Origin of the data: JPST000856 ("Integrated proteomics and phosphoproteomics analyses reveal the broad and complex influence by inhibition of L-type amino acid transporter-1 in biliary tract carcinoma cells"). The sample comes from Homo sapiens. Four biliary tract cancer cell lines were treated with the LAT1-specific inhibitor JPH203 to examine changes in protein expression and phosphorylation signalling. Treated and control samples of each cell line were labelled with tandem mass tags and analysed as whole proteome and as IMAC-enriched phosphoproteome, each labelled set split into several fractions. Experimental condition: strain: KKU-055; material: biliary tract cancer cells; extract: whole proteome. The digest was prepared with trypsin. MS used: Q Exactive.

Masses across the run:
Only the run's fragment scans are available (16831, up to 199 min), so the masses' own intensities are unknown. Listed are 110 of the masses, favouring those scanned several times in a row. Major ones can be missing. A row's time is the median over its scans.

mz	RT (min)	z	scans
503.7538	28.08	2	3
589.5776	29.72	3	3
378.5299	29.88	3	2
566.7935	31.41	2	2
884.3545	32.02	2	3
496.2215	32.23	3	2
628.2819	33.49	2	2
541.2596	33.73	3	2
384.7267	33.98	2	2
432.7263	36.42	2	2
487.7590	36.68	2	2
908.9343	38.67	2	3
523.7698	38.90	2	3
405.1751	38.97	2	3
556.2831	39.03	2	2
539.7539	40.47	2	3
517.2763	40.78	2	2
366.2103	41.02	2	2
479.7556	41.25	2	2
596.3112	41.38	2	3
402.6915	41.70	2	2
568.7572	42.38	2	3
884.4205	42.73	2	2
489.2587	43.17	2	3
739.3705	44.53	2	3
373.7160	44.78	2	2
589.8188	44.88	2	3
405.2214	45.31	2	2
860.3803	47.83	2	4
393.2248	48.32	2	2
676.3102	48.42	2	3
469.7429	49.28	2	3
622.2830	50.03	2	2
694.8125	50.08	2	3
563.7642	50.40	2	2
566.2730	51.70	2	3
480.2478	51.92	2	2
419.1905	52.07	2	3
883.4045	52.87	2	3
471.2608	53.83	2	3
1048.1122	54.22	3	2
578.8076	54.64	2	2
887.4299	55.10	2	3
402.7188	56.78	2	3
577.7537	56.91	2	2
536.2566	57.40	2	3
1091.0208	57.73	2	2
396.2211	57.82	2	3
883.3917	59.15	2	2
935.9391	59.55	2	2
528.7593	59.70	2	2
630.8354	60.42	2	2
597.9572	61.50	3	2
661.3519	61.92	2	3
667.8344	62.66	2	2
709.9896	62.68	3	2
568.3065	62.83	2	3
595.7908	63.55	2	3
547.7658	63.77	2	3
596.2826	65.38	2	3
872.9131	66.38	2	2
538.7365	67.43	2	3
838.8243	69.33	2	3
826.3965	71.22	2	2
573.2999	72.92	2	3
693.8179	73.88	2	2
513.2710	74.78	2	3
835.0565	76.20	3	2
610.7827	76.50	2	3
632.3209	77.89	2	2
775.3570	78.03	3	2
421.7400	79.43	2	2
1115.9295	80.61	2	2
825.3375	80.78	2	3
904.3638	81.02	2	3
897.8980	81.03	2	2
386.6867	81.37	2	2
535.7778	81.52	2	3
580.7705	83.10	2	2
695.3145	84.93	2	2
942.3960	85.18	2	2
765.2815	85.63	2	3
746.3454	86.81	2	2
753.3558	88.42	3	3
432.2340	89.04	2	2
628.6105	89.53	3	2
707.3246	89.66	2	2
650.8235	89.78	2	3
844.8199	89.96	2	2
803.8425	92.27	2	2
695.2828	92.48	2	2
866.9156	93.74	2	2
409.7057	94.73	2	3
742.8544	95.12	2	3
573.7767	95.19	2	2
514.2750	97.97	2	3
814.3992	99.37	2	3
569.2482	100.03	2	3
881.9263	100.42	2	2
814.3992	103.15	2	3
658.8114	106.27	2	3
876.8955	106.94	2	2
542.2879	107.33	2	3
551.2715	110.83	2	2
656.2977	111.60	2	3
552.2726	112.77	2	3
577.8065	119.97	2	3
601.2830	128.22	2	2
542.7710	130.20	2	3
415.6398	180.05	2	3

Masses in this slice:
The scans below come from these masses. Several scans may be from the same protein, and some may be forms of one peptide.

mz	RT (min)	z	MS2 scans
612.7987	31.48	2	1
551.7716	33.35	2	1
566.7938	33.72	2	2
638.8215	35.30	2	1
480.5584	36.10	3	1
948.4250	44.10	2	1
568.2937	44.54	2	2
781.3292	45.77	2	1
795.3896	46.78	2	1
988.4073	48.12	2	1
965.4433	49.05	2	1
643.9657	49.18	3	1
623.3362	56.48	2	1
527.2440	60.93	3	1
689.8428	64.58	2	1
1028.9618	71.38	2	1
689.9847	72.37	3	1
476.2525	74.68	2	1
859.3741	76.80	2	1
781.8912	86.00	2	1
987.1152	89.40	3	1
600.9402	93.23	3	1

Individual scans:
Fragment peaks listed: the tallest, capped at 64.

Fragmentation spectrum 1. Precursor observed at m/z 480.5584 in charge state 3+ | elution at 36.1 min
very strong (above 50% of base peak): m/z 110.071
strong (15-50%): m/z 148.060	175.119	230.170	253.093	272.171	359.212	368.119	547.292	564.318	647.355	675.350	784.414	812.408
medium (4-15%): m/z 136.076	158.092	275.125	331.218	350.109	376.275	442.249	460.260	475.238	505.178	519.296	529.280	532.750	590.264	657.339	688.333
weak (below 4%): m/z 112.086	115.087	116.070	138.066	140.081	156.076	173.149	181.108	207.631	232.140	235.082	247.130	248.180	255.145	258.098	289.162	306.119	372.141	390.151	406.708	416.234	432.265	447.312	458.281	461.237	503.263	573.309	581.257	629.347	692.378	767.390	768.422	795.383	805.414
Best match: [TMT6plex]-ETSQHHDDLE (high, 99%)
Source protein: Vimentin (VIM, P08670)
Annotated peaks: y1 = 148.060, b1 = 359.212, b2 = 460.260, b3 = 547.292, b4 = 675.350, b5 = 812.408, b5^2 = 406.708, b6^2 = 475.238, b7^2 = 532.750, b8^2 = 590.264, b2-H2O = 442.249, b3-H2O = 529.280, b4-H2O = 657.339, b5-NH3 = 795.383, b8-H2O^2 = 581.257, a1 = 331.218, a2 = 432.265, a3 = 519.296, a4 = 647.355, a5 = 784.414, HH-CO internal = 247.130, HD internal = 253.093, HH internal = 275.125, HDD internal = 368.119, HHD internal = 390.151, HHDD internal = 505.178, immonium H = 110.071, whole tag = 230.170

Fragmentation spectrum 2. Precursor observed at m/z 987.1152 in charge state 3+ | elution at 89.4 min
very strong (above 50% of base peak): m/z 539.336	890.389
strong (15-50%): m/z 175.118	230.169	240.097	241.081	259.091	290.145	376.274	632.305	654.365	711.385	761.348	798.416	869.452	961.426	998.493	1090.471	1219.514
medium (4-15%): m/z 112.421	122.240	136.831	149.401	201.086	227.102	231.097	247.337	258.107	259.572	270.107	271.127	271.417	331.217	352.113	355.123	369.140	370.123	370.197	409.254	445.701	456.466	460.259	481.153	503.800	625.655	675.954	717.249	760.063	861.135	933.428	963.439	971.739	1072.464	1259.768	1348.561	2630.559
Best match: [TMT6plex]-TEGDEEAEEEQEENLEASGDYK[TMT6plex] (high, 99%)
Source protein: X-ray repair cross-complementing protein 6 (XRCC6, P12956)
Annotated peaks: y1 = 376.274, y2 = 539.336, y3 = 654.365, y4 = 711.385, y5 = 798.416, y6 = 869.452, y7 = 998.493, b1 = 331.217, b2 = 460.259, b4 = 632.305, b5 = 761.348, b6 = 890.389, b7 = 961.426, b8 = 1090.471, b9 = 1219.514, b10 = 1348.561, b8-H2O = 1072.464, a7 = 933.428, EA internal = 201.086, EE-CO internal = 231.097, EQ-H2O internal = 240.097, EE-H2O internal = 241.081, EQ internal = 258.107, EE internal = 259.091, whole tag = 230.169

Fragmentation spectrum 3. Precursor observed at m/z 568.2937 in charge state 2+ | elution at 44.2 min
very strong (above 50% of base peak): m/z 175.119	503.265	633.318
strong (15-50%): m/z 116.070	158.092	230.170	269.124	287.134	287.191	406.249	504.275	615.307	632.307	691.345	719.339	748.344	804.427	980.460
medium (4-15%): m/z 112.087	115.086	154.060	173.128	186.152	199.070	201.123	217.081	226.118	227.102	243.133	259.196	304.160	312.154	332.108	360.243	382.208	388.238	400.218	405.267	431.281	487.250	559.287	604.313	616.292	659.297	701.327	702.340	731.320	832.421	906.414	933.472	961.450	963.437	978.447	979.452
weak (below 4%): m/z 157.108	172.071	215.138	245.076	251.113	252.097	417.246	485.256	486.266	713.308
Best match: [TMT6plex]-GTN[Deamidated]ESLER (high, 99%)
Source protein: Vimentin (VIM, P08670) (or a close relative)
Annotated peaks: y1 = 175.119, y2 = 304.160, y3 = 417.246, y4 = 504.275, y5 = 633.318, y6 = 748.344, b1 = 287.191, b2 = 388.238, b3 = 503.265, b4 = 632.307, b5 = 719.339, b6 = 832.421, y1-H2O = 157.108, y1-NH3 = 158.092, y2-NH3 = 287.134, y3-NH3 = 400.218, y4-H2O = 486.266, y4-NH3 = 487.250, y5-H2O = 615.307, y5-NH3 = 616.292, y6-NH3 = 731.320, b3-H2O = 485.256, b5-H2O = 701.327, a1 = 259.196, a2 = 360.243, a4 = 604.313, a5 = 691.345, a6 = 804.427, prec-H2O^2 = 559.287, SL-CO internal = 173.128, TN[Deamidated]-H2O internal = 199.070, SL internal = 201.123, LE-CO internal = 215.138, TN[Deamidated] internal = 217.081, LE internal = 243.133, N[Deamidated]E internal = 245.076, N[Deamidated]ES internal = 332.108, immonium R-NH3 = 112.087, whole tag = 230.170

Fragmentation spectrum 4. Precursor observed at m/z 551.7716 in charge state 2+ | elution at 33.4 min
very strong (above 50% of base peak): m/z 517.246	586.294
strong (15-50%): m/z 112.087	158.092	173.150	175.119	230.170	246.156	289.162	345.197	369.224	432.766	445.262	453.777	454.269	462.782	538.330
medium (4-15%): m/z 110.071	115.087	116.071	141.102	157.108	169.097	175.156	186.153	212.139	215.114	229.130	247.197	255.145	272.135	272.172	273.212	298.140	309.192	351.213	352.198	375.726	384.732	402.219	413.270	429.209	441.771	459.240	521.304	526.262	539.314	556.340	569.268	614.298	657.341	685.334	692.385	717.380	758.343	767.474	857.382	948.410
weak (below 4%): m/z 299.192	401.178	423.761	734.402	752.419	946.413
Best match: [TMT6plex]-DGDPAEGGR (high, 99%)
Source protein: ATR-interacting protein (ATRIP, Q8WXE1)
Annotated peaks: y1 = 175.119, y3 = 289.162, y6 = 586.294, y8 = 758.343, b1 = 345.197, b2 = 402.219, b3 = 517.246, b4 = 614.298, b5 = 685.334, y1-H2O = 157.108, y1-NH3 = 158.092, y2-NH3 = 215.114, y3-NH3 = 272.135, y4-NH3 = 401.178, y6-NH3 = 569.268, a5 = 657.341, PAE internal = 298.140, immonium R-NH3 = 112.087, whole tag = 230.170

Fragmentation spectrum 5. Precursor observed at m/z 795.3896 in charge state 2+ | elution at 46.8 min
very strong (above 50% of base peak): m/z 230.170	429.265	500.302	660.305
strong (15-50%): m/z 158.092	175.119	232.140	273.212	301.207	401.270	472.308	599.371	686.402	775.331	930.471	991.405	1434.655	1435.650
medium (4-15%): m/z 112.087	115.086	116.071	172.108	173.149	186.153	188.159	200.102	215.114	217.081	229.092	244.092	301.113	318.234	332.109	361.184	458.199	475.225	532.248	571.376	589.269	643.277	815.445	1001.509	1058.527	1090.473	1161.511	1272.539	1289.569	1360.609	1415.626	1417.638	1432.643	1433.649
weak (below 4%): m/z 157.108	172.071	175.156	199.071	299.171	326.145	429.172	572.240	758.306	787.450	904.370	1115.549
Best match: [TMT6plex]-AQAVSEDAGGNEGR (high, 99%)
Source protein: Eukaryotic translation initiation factor 3 subunit B (EIF3B, P55884)
Annotated peaks: y1 = 175.119, y2 = 232.140, y3 = 361.184, y4 = 475.225, y5 = 532.248, y6 = 589.269, y7 = 660.305, y8 = 775.331, y9 = 904.370, y10 = 991.405, y11 = 1090.473, y12 = 1161.511, y13 = 1289.569, b1 = 301.207, b2 = 429.265, b3 = 500.302, b4 = 599.371, b5 = 686.402, b6 = 815.445, b7 = 930.471, b8 = 1001.509, b9 = 1058.527, b10 = 1115.549, y1-H2O = 157.108, y1-NH3 = 158.092, y2-NH3 = 215.114, y4-NH3 = 458.199, y6-NH3 = 572.240, y7-NH3 = 643.277, y8-NH3 = 758.306, y13-NH3 = 1272.539, a1 = 273.212, a2 = 401.270, a3 = 472.308, a4 = 571.376, a6 = 787.450, GN internal = 172.071, QA-CO internal = 172.108, SE-H2O internal = 199.071, QA internal = 200.102, SE internal = 217.081, GGN internal = 229.092, NE internal = 244.092, QAV internal = 299.171, GNE internal = 301.113, SED internal = 332.109, immonium R-NH3 = 112.087, whole tag = 230.170

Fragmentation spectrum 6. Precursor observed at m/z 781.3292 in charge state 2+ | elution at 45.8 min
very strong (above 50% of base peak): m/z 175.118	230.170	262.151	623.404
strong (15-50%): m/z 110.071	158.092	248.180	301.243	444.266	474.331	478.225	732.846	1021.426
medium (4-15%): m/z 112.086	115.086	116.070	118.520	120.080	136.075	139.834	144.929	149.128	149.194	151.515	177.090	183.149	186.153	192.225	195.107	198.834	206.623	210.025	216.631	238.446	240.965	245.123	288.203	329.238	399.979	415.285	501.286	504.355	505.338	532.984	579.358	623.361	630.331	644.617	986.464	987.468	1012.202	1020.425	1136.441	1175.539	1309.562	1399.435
Best match: [TMT6plex]-VDGET[Phospho]ASDSESR (low, 55%); or [TMT6plex]-VDGETAS[Phospho]DSESR (low, 45%)
Localization is not certain.
Source protein: Phosphatidate cytidylyltransferase 2 (CDS2, O95674)
Annotated peaks (best match): y1 = 175.118, y2 = 262.151, y4 = 478.225, b1 = 329.238, b2 = 444.266, b3 = 501.286, b4 = 630.331, y1-NH3 = 158.092, y2-NH3 = 245.123, y10-H3PO4 = 1020.425, b8-H3PO4 = 986.464, a1 = 301.243, immonium R-NH3 = 112.086, whole tag = 230.170

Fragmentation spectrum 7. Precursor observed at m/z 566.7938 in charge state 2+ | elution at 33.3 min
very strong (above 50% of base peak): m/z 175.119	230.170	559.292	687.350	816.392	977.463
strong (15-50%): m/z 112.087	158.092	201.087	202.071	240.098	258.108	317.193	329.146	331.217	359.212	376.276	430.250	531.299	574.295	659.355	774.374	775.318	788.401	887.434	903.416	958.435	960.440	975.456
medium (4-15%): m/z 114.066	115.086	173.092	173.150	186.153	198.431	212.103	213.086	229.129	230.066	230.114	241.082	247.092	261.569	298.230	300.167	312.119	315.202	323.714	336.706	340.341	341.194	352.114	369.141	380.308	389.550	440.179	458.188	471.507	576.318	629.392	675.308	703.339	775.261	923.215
Best match: [TMT6plex]-EAEQEAAR (high, 99%)
Source protein: Plectin (PLEC, Q15149)
Annotated peaks: y1 = 175.119, y3 = 317.193, y5 = 574.295, y6 = 703.339, y7 = 774.374, b1 = 359.212, b2 = 430.250, b3 = 559.292, b4 = 687.350, b5 = 816.392, b6 = 887.434, y1-NH3 = 158.092, y2-NH3 = 229.129, y3-NH3 = 300.167, a1 = 331.217, a3 = 531.299, a4 = 659.355, a5 = 788.401, AE-CO internal = 173.092, AE internal = 201.087, EQ-CO internal = 230.114, EQ-H2O internal = 240.098, EQ internal = 258.108, AEQ internal = 329.146, AEQE internal = 458.188, immonium R-NH3 = 112.087, whole tag = 230.170

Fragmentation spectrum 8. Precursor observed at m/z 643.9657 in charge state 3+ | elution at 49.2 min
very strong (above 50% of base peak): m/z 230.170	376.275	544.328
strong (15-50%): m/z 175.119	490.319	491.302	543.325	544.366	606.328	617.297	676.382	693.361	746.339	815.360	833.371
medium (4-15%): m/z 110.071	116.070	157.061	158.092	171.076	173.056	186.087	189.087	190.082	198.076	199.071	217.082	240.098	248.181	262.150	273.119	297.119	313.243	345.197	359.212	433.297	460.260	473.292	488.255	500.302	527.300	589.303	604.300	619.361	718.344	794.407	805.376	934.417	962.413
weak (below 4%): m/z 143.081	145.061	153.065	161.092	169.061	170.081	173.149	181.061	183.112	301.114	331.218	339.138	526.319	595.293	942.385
Best match: [TMT6plex]-EEEESESSTSDDK[TMT6plex] (high, 99%)
Source protein: Transcription termination factor 4, mitochondrial (MTERF4, Q7Z6M4)
Annotated peaks: y1 = 376.275, y2 = 491.302, y3 = 606.328, y4 = 693.361, y5 = 794.407, b1 = 359.212, b2 = 488.255, b3 = 617.297, b4 = 746.339, b5 = 833.371, b6 = 962.413, y2-H2O = 473.292, b5-H2O = 815.360, a1 = 331.218, a2 = 460.260, a3 = 589.303, a4 = 718.344, a5 = 805.376, a6 = 934.417, whole tag = 230.170

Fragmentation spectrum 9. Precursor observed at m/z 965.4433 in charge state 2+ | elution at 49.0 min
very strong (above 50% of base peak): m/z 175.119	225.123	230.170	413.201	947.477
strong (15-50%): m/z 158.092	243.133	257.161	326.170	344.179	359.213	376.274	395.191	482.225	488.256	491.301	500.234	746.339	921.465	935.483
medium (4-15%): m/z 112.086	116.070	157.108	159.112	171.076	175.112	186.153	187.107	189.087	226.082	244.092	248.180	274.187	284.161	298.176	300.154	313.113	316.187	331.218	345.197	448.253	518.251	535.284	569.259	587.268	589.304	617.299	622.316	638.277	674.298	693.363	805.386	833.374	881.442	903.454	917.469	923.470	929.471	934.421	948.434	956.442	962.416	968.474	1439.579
The same neutral mass as scan 8, at another charge and at about the same time. Shared peaks include scan 8's b2, b3, b4, b5, b6, y1, y2 and y4.
Best match: [TMT6plex]-EEEESESSTSDDK[TMT6plex] (high, 99%)
Source protein: Transcription termination factor 4, mitochondrial (MTERF4, Q7Z6M4)
Annotated peaks: y1 = 376.274, y2 = 491.301, y4 = 693.363, y6 = 881.442, y7 = 968.474, b1 = 359.213, b2 = 488.256, b3 = 617.299, b4 = 746.339, b5 = 833.374, b6 = 962.416, b11 = 1439.579, a1 = 331.218, a3 = 589.304, a6 = 934.421, prec-H2O^2 = 956.442, whole tag = 230.170

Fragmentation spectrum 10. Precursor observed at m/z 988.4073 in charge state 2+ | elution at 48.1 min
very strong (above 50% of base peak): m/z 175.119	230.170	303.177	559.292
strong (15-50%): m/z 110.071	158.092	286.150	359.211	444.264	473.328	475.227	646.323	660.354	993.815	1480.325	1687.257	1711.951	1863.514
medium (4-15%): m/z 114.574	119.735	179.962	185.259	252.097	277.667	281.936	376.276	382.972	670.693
Best match: [TMT6plex]-VDDSPSTSGGSS[Phospho]DGDQR (very low, 20%); or [TMT6plex]-VDDSPS[Phospho]TSGGSSDGDQR (very low, 20%); or [TMT6plex]-VDDSPSTSGGS[Phospho]SDGDQR (very low, 20%); or [TMT6plex]-VDDSPSTS[Phospho]GGSSDGDQR (very low, 15%)
Localization is not certain.
Source protein: Ubiquitin-conjugating enzyme E2 E2 (UBE2E2, Q96LR5), if the peptide is right
Annotated peaks (best match): y1 = 175.119, y2 = 303.177, y4 = 475.227, b2 = 444.264, b3 = 559.292, b4 = 646.323, y1-NH3 = 158.092, y2-NH3 = 286.150, whole tag = 230.170

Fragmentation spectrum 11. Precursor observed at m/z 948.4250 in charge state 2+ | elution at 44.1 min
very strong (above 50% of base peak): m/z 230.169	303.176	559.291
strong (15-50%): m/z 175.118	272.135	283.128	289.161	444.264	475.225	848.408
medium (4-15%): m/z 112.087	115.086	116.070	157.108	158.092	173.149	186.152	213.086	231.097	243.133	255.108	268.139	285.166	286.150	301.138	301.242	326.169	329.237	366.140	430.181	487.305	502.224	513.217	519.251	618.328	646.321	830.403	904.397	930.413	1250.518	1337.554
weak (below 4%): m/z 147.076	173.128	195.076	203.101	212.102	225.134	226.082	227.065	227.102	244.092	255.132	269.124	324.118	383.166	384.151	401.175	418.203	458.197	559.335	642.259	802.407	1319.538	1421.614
Best match: [TMT6plex]-VDDSPSTSGGSSDGDQR (high, 99%)
Source protein: Ubiquitin-conjugating enzyme E2 E2 (UBE2E2, Q96LR5)
Annotated peaks: y1 = 175.118, y2 = 303.176, y3 = 418.203, y4 = 475.225, y13 = 1250.518, y14 = 1337.554, b1 = 329.237, b2 = 444.264, b3 = 559.291, b4 = 646.321, b6 = 830.403, b13 = 1421.614, y1-H2O = 157.108, y1-NH3 = 158.092, y2-H2O = 285.166, y2-NH3 = 286.150, y3-NH3 = 401.175, y4-NH3 = 458.197, y14-H2O = 1319.538, a1 = 301.242, a4 = 618.328, a6 = 802.407, DQ internal = 244.092, immonium R-NH3 = 112.087, whole tag = 230.169

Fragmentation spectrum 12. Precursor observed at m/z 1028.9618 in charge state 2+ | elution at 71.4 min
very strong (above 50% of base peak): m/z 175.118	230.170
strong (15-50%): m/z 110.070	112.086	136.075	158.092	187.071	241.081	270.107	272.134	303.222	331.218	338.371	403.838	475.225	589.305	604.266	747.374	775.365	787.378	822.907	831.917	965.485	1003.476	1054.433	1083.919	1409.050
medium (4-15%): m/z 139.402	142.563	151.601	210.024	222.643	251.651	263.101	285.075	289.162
Best match: [TMT6plex]-TEEGEIDYSAEEGENR (high, 99%)
Source protein: Heterogeneous nuclear ribonucleoprotein L-like (HNRNPLL, Q8WVV9)
Annotated peaks: y1 = 175.118, y2 = 289.162, y4 = 475.225, y5 = 604.266, y9 = 1054.433, b1 = 331.218, b3 = 589.305, b5 = 775.365, b7 = 1003.476, y1-NH3 = 158.092, y2-NH3 = 272.134, a1 = 303.222, a5 = 747.374, EG internal = 187.071, immonium R-NH3 = 112.086, immonium Y = 136.075, whole tag = 230.170

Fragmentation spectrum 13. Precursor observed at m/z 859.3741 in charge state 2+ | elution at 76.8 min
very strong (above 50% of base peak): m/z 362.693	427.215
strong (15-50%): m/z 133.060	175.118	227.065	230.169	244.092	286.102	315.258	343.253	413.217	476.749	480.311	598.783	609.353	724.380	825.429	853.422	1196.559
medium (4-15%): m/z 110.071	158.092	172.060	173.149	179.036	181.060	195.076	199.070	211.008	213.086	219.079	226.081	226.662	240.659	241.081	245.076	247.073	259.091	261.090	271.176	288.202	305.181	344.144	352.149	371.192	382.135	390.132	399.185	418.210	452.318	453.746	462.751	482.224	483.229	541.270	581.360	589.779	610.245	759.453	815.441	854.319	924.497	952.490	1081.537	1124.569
Best match: [TMT6plex]-IHEDEVEDMEEN (high, 99%)
Source protein: Probable JmjC domain-containing histone demethylation protein 2C (JMJD1C, Q15652)
Annotated peaks: y1 = 133.060, b1 = 343.253, b2 = 480.311, b3 = 609.353, b4 = 724.380, b5 = 853.422, b6 = 952.490, b6^2 = 476.749, b7 = 1081.537, b7^2 = 541.270, b8 = 1196.559, b8^2 = 598.783, y2-H2O = 244.092, y2-NH3 = 245.076, b8-H2O^2 = 589.779, a1 = 315.258, a2 = 452.318, a3 = 581.360, a5 = 825.429, a6 = 924.497, DEV internal = 344.144, HED internal = 382.135, MEE internal = 390.132, immonium H = 110.071, whole tag = 230.169

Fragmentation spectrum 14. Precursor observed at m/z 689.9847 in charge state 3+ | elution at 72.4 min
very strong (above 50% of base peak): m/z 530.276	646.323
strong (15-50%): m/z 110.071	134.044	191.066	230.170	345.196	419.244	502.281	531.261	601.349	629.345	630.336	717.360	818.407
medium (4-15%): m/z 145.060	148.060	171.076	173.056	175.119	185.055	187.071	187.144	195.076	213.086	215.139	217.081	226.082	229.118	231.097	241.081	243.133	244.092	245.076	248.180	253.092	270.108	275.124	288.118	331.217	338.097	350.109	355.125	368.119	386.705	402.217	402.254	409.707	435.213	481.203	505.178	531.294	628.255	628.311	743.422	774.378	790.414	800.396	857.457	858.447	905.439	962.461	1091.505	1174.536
Best match: [TMT6plex]-DGQVIN[Deamidated]ETSQHHDDLE isolated at M+1 (medium, 65%); or [TMT6plex]-DGQVIN[Deamidated]ETSQ[Deamidated]HHDDLE (very low, 15%); or [TMT6plex]-DGQ[Deamidated]VINETSQHHDDLE isolated at M+1 (very low, 5%)
Source protein: Vimentin (VIM, P08670)
Annotated peaks (best match): y1 = 148.060, y5 = 628.255, b1 = 345.196, b2 = 402.217, b3 = 530.276, b4 = 629.345, b6 = 857.457, y2-H2O = 243.133, a3 = 502.281, a4 = 601.349, HDD internal = 368.119, HDDL internal = 481.203, HHDD internal = 505.178, immonium H = 110.071, whole tag = 230.170

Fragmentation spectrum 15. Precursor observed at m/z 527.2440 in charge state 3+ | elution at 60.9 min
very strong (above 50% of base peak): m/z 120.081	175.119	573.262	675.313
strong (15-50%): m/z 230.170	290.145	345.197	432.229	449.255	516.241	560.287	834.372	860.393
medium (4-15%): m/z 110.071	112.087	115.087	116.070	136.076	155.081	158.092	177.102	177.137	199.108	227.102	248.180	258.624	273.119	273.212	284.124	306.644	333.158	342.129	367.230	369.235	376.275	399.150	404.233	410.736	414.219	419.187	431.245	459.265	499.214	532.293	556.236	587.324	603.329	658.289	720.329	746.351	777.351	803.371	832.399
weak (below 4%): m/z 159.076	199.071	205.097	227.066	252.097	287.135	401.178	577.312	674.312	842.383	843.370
Best match: [TMT6plex]-DSQDAGGFGPEDR (high, 99%)
Source protein: Plectin (PLEC, Q15149)
Annotated peaks: y1 = 175.119, y2 = 290.145, y3 = 419.187, y4 = 516.241, y4^2 = 258.624, y5 = 573.262, y5^2 = 287.135, y6 = 720.329, y7 = 777.351, y8 = 834.372, b1 = 345.197, b2 = 432.229, b3 = 560.287, b4 = 675.313, b5 = 746.351, b6 = 803.371, b7 = 860.393, y1-NH3 = 158.092, y2-NH3 = 273.119, y3-H2O = 401.178, y4-NH3 = 499.214, y5-NH3 = 556.236, b2-H2O = 414.219, b4-NH3 = 658.289, b7-H2O = 842.383, b7-NH3 = 843.370, a2 = 404.233, a3 = 532.293, a7 = 832.399, GP internal = 155.081, GF-CO internal = 177.102, PE-CO internal = 199.108, GF internal = 205.097, PE internal = 227.102, GPE internal = 284.124, AGGF internal = 333.158, PED internal = 342.129, GPED internal = 399.150, immonium R-NH3 = 112.087, immonium F = 120.081, whole tag = 230.170

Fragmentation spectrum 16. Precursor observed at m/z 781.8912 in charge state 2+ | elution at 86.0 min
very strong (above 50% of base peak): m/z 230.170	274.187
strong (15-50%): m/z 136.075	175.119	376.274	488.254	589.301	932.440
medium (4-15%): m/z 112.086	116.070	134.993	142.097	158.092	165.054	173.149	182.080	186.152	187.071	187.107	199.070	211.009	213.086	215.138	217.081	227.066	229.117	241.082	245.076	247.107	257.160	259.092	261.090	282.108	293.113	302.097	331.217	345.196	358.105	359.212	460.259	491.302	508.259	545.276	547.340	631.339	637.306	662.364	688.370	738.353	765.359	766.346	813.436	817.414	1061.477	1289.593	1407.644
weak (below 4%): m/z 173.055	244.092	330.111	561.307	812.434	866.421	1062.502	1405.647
Best match: [TMT6plex]-EETVEDEIDVR (high, 99%)
Source protein: MORC family CW-type zinc finger protein 3 (MORC3, Q14149)
Annotated peaks: y1 = 175.119, y2 = 274.187, y5 = 631.339, b1 = 359.212, b2 = 488.254, b3 = 589.301, b4 = 688.370, b5 = 817.414, b6 = 932.440, b7 = 1061.477, b9 = 1289.593, y1-NH3 = 158.092, y2-NH3 = 257.160, a1 = 331.217, a2 = 460.259, a3 = 561.307, ED-CO internal = 217.081, ED-H2O internal = 227.066, VE internal = 229.117, ED internal = 245.076, immonium R-NH3 = 112.086, whole tag = 230.170

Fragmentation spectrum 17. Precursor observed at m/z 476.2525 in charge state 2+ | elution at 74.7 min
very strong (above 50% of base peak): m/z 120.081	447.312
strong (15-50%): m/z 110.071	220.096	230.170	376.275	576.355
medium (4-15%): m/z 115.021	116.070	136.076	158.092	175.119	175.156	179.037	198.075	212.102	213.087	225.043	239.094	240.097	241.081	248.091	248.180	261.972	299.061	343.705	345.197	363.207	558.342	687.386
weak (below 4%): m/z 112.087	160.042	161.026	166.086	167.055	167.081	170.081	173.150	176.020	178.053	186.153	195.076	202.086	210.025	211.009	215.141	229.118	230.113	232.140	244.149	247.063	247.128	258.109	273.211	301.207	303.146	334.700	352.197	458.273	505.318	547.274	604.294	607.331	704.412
Best match: not identified

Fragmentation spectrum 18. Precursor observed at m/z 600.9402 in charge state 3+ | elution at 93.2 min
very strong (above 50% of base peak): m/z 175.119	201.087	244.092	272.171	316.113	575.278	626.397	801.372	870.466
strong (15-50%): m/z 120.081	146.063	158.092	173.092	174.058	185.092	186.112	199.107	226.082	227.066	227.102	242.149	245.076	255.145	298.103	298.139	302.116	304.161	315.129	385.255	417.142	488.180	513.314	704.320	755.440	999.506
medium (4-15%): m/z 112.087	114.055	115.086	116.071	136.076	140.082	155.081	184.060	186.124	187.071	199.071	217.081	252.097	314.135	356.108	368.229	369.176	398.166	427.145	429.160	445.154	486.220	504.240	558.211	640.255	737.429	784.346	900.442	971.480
Best match: [Acetyl]-MQDAENVAVPEAAEER (high, 99%)
Source protein: Eukaryotic translation initiation factor 3 subunit B (EIF3B, P55884)
Annotated peaks: y1 = 175.119, y2 = 304.161, y4 = 504.240, y5 = 575.278, y6 = 704.320, y7 = 801.372, y8 = 900.442, y9 = 971.480, b1 = 174.058, b2 = 302.116, b3 = 417.142, b4 = 488.180, y1-NH3 = 158.092, y7-NH3 = 784.346, a1 = 146.063, DAE-H2O internal = 298.103, PEA internal = 298.139, QDA internal = 315.129, DAE internal = 316.113, PEAA internal = 369.176, immonium R-NH3 = 112.087

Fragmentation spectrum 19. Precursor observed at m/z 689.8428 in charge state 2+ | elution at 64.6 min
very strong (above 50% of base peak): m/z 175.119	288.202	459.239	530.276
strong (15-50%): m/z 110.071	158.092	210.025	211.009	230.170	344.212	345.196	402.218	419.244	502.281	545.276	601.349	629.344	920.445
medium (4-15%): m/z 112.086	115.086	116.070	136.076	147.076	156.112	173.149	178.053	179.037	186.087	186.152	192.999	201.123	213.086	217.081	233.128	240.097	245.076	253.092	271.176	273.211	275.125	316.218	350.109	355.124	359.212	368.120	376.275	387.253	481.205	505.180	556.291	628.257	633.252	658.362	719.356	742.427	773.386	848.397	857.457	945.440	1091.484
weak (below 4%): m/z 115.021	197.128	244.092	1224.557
Best match: [TMT6plex]-NDPYEQDIR (high, 99%)
Source protein: Msx2-interacting protein (SPEN, Q96T58)
Annotated peaks: y1 = 175.119, y2 = 288.202, y7 = 920.445, b1 = 344.212, b2 = 459.239, b3 = 556.291, b4 = 719.356, b5 = 848.397, b7 = 1091.484, y1-NH3 = 158.092, y2-NH3 = 271.176, a1 = 316.218, PYEQD internal = 633.252, immonium R-NH3 = 112.086, immonium Y = 136.076, whole tag = 230.170

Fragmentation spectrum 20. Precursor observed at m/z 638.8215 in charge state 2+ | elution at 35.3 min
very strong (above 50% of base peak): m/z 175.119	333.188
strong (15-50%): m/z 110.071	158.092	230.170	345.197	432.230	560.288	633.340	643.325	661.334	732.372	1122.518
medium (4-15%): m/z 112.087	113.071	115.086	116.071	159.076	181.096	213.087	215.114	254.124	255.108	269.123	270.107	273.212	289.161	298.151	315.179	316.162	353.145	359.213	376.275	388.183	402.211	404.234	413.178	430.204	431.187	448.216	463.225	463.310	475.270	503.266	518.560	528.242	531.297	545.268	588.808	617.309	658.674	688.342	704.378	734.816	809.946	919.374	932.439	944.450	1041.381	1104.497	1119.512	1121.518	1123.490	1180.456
Best match: [TMT6plex]-DSAGTAPN[Deamidated]GTR (high, 99%)
Source protein: DnaJ homolog subfamily C member 14 (DNAJC14, Q6Y2X3)
Annotated peaks: y1 = 175.119, y3 = 333.188, y4 = 448.216, y5 = 545.268, y10 = 932.439, b1 = 345.197, b2 = 432.230, b3 = 503.266, b4 = 560.288, b5 = 661.334, b6 = 732.372, b8 = 944.450, y1-NH3 = 158.092, y3-H2O = 315.179, y3-NH3 = 316.162, y4-H2O = 430.204, y4-NH3 = 431.187, y5-NH3 = 528.242, b5-H2O = 643.325, a2 = 404.234, a3 = 475.270, a5 = 633.340, a6 = 704.378, SA internal = 159.076, PN[Deamidated] internal = 213.087, PN[Deamidated]G internal = 270.107, immonium R-NH3 = 112.087, whole tag = 230.170

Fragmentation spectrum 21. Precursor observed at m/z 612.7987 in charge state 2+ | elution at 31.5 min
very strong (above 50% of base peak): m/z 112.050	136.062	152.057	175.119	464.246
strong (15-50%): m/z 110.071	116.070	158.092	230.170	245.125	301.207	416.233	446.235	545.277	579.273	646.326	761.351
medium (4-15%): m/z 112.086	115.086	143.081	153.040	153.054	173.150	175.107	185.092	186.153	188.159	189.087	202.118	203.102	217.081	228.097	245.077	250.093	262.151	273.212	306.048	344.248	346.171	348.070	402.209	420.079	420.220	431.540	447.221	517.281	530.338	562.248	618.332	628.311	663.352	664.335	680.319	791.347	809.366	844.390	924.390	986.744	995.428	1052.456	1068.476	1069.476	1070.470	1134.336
Best match: [TMT6plex]-ADETN[Deamidated]TTSR (high, 99%)
Source protein: MAP7 domain-containing protein 3 (MAP7D3, Q8IWC1)
Annotated peaks: y1 = 175.119, y2 = 262.151, y4 = 464.246, y5 = 579.273, y6 = 680.319, y7 = 809.366, y8 = 924.390, b1 = 301.207, b2 = 416.233, b3 = 545.277, b4 = 646.326, b5 = 761.351, y1-NH3 = 158.092, y2-NH3 = 245.125, y3-NH3 = 346.171, y4-H2O = 446.235, y4-NH3 = 447.221, y5-NH3 = 562.248, y7-H2O = 791.347, b4-H2O = 628.311, b6-H2O = 844.390, a1 = 273.212, a3 = 517.281, a4 = 618.332, TT-CO internal = 175.107, TT-H2O internal = 185.092, TS internal = 189.087, TT internal = 203.102, TN[Deamidated] internal = 217.081, DE internal = 245.077, immonium R-NH3 = 112.086, whole tag = 230.170

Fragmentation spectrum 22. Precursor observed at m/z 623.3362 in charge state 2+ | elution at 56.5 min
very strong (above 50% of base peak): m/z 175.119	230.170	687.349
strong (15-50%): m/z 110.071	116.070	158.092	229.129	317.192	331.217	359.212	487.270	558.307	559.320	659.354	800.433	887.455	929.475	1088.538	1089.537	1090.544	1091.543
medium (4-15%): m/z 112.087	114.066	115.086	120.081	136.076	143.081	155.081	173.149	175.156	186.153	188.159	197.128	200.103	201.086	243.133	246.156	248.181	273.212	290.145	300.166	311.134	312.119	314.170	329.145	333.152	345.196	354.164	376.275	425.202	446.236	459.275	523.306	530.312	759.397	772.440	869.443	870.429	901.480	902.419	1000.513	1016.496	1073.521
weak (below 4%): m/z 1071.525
Best match: [TMT6plex]-EQAELEAAR (high, 99%)
Source protein: Plectin (PLEC, Q15149)
Annotated peaks: y1 = 175.119, y2 = 246.156, y3 = 317.192, y4 = 446.236, y5 = 559.320, y7 = 759.397, y8 = 887.455, b1 = 359.212, b2 = 487.270, b3 = 558.307, b4 = 687.349, b5 = 800.433, b6 = 929.475, b7 = 1000.513, y1-NH3 = 158.092, y2-NH3 = 229.129, y3-NH3 = 300.166, y8-H2O = 869.443, y8-NH3 = 870.429, a1 = 331.217, a2 = 459.275, a3 = 530.312, a4 = 659.354, a5 = 772.440, a6 = 901.480, AA-CO internal = 115.086, AA internal = 143.081, QA internal = 200.103, AE internal = 201.086, EL internal = 243.133, QAE-H2O internal = 311.134, AEL internal = 314.170, QAE internal = 329.145, immonium R-NH3 = 112.087, whole tag = 230.170

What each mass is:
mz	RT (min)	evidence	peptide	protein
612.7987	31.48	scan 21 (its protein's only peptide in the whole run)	[TMT6plex]-ADETN[Deamidated]TTSR	MAP7D3 (rests on one peptide)
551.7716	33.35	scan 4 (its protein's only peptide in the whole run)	[TMT6plex]-DGDPAEGGR	ATRIP (rests on one peptide)
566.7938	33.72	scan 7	[TMT6plex]-EAEQEAAR	PLEC
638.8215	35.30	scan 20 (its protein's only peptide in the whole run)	[TMT6plex]-DSAGTAPN[Deamidated]GTR	DNAJC14 (rests on one peptide)
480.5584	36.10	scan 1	[TMT6plex]-ETSQHHDDLE	VIM
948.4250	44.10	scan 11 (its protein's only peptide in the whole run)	[TMT6plex]-VDDSPSTSGGSSDGDQR	UBE2E2 (rests on one peptide)
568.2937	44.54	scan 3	[TMT6plex]-GTN[Deamidated]ESLER	VIM (or a close relative)
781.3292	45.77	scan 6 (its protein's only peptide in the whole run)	[TMT6plex]-VDGET[Phospho]ASDSESR (site uncertain)	CDS2 (rests on one peptide)
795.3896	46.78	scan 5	[TMT6plex]-AQAVSEDAGGNEGR	EIF3B
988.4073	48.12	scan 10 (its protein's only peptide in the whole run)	[TMT6plex]-VDDSPSTSGGSS[Phospho]DGDQR (only a guess)	UBE2E2, if the peptide is right (rests on one peptide)
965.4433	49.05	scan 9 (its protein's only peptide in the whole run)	[TMT6plex]-EEEESESSTSDDK[TMT6plex]	MTERF4 (rests on one peptide)
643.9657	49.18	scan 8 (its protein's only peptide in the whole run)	[TMT6plex]-EEEESESSTSDDK[TMT6plex]	MTERF4 (rests on one peptide)
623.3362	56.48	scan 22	[TMT6plex]-EQAELEAAR	PLEC
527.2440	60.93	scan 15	[TMT6plex]-DSQDAGGFGPEDR	PLEC
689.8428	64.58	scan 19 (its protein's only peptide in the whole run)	[TMT6plex]-NDPYEQDIR	SPEN (rests on one peptide)
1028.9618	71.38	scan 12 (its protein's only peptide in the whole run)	[TMT6plex]-TEEGEIDYSAEEGENR	HNRNPLL (rests on one peptide)
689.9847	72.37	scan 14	[TMT6plex]-DGQVIN[Deamidated]ETSQHHDDLE isolated at M+1 (modification uncertain)	VIM
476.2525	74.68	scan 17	no label	-
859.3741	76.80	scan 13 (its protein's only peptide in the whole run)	[TMT6plex]-IHEDEVEDMEEN	JMJD1C (rests on one peptide)
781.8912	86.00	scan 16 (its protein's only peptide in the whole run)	[TMT6plex]-EETVEDEIDVR	MORC3 (rests on one peptide)
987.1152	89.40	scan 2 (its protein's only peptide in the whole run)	[TMT6plex]-TEGDEEAEEEQEENLEASGDYK[TMT6plex]	XRCC6 (rests on one peptide)
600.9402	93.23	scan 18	[Acetyl]-MQDAENVAVPEAAEER	EIF3B

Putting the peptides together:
- Scans 1, 3 and 14: 3 peptides of Vimentin (VIM, P08670). These scans cover residues 335-342 and 451-466 of its 466 residues. 1 of the peptides could also come from a close relative.
- Scans 5 and 18: 2 peptides of Eukaryotic translation initiation factor 3 subunit B (EIF3B, P55884). These scans cover residues 1-16 and 121-134 of its 814 residues.
- Scans 7, 15 and 22: 3 peptides of Plectin (PLEC, Q15149). These scans cover residues 1076-1088, 2100-2108 and 2278-2285 of its 4684 residues.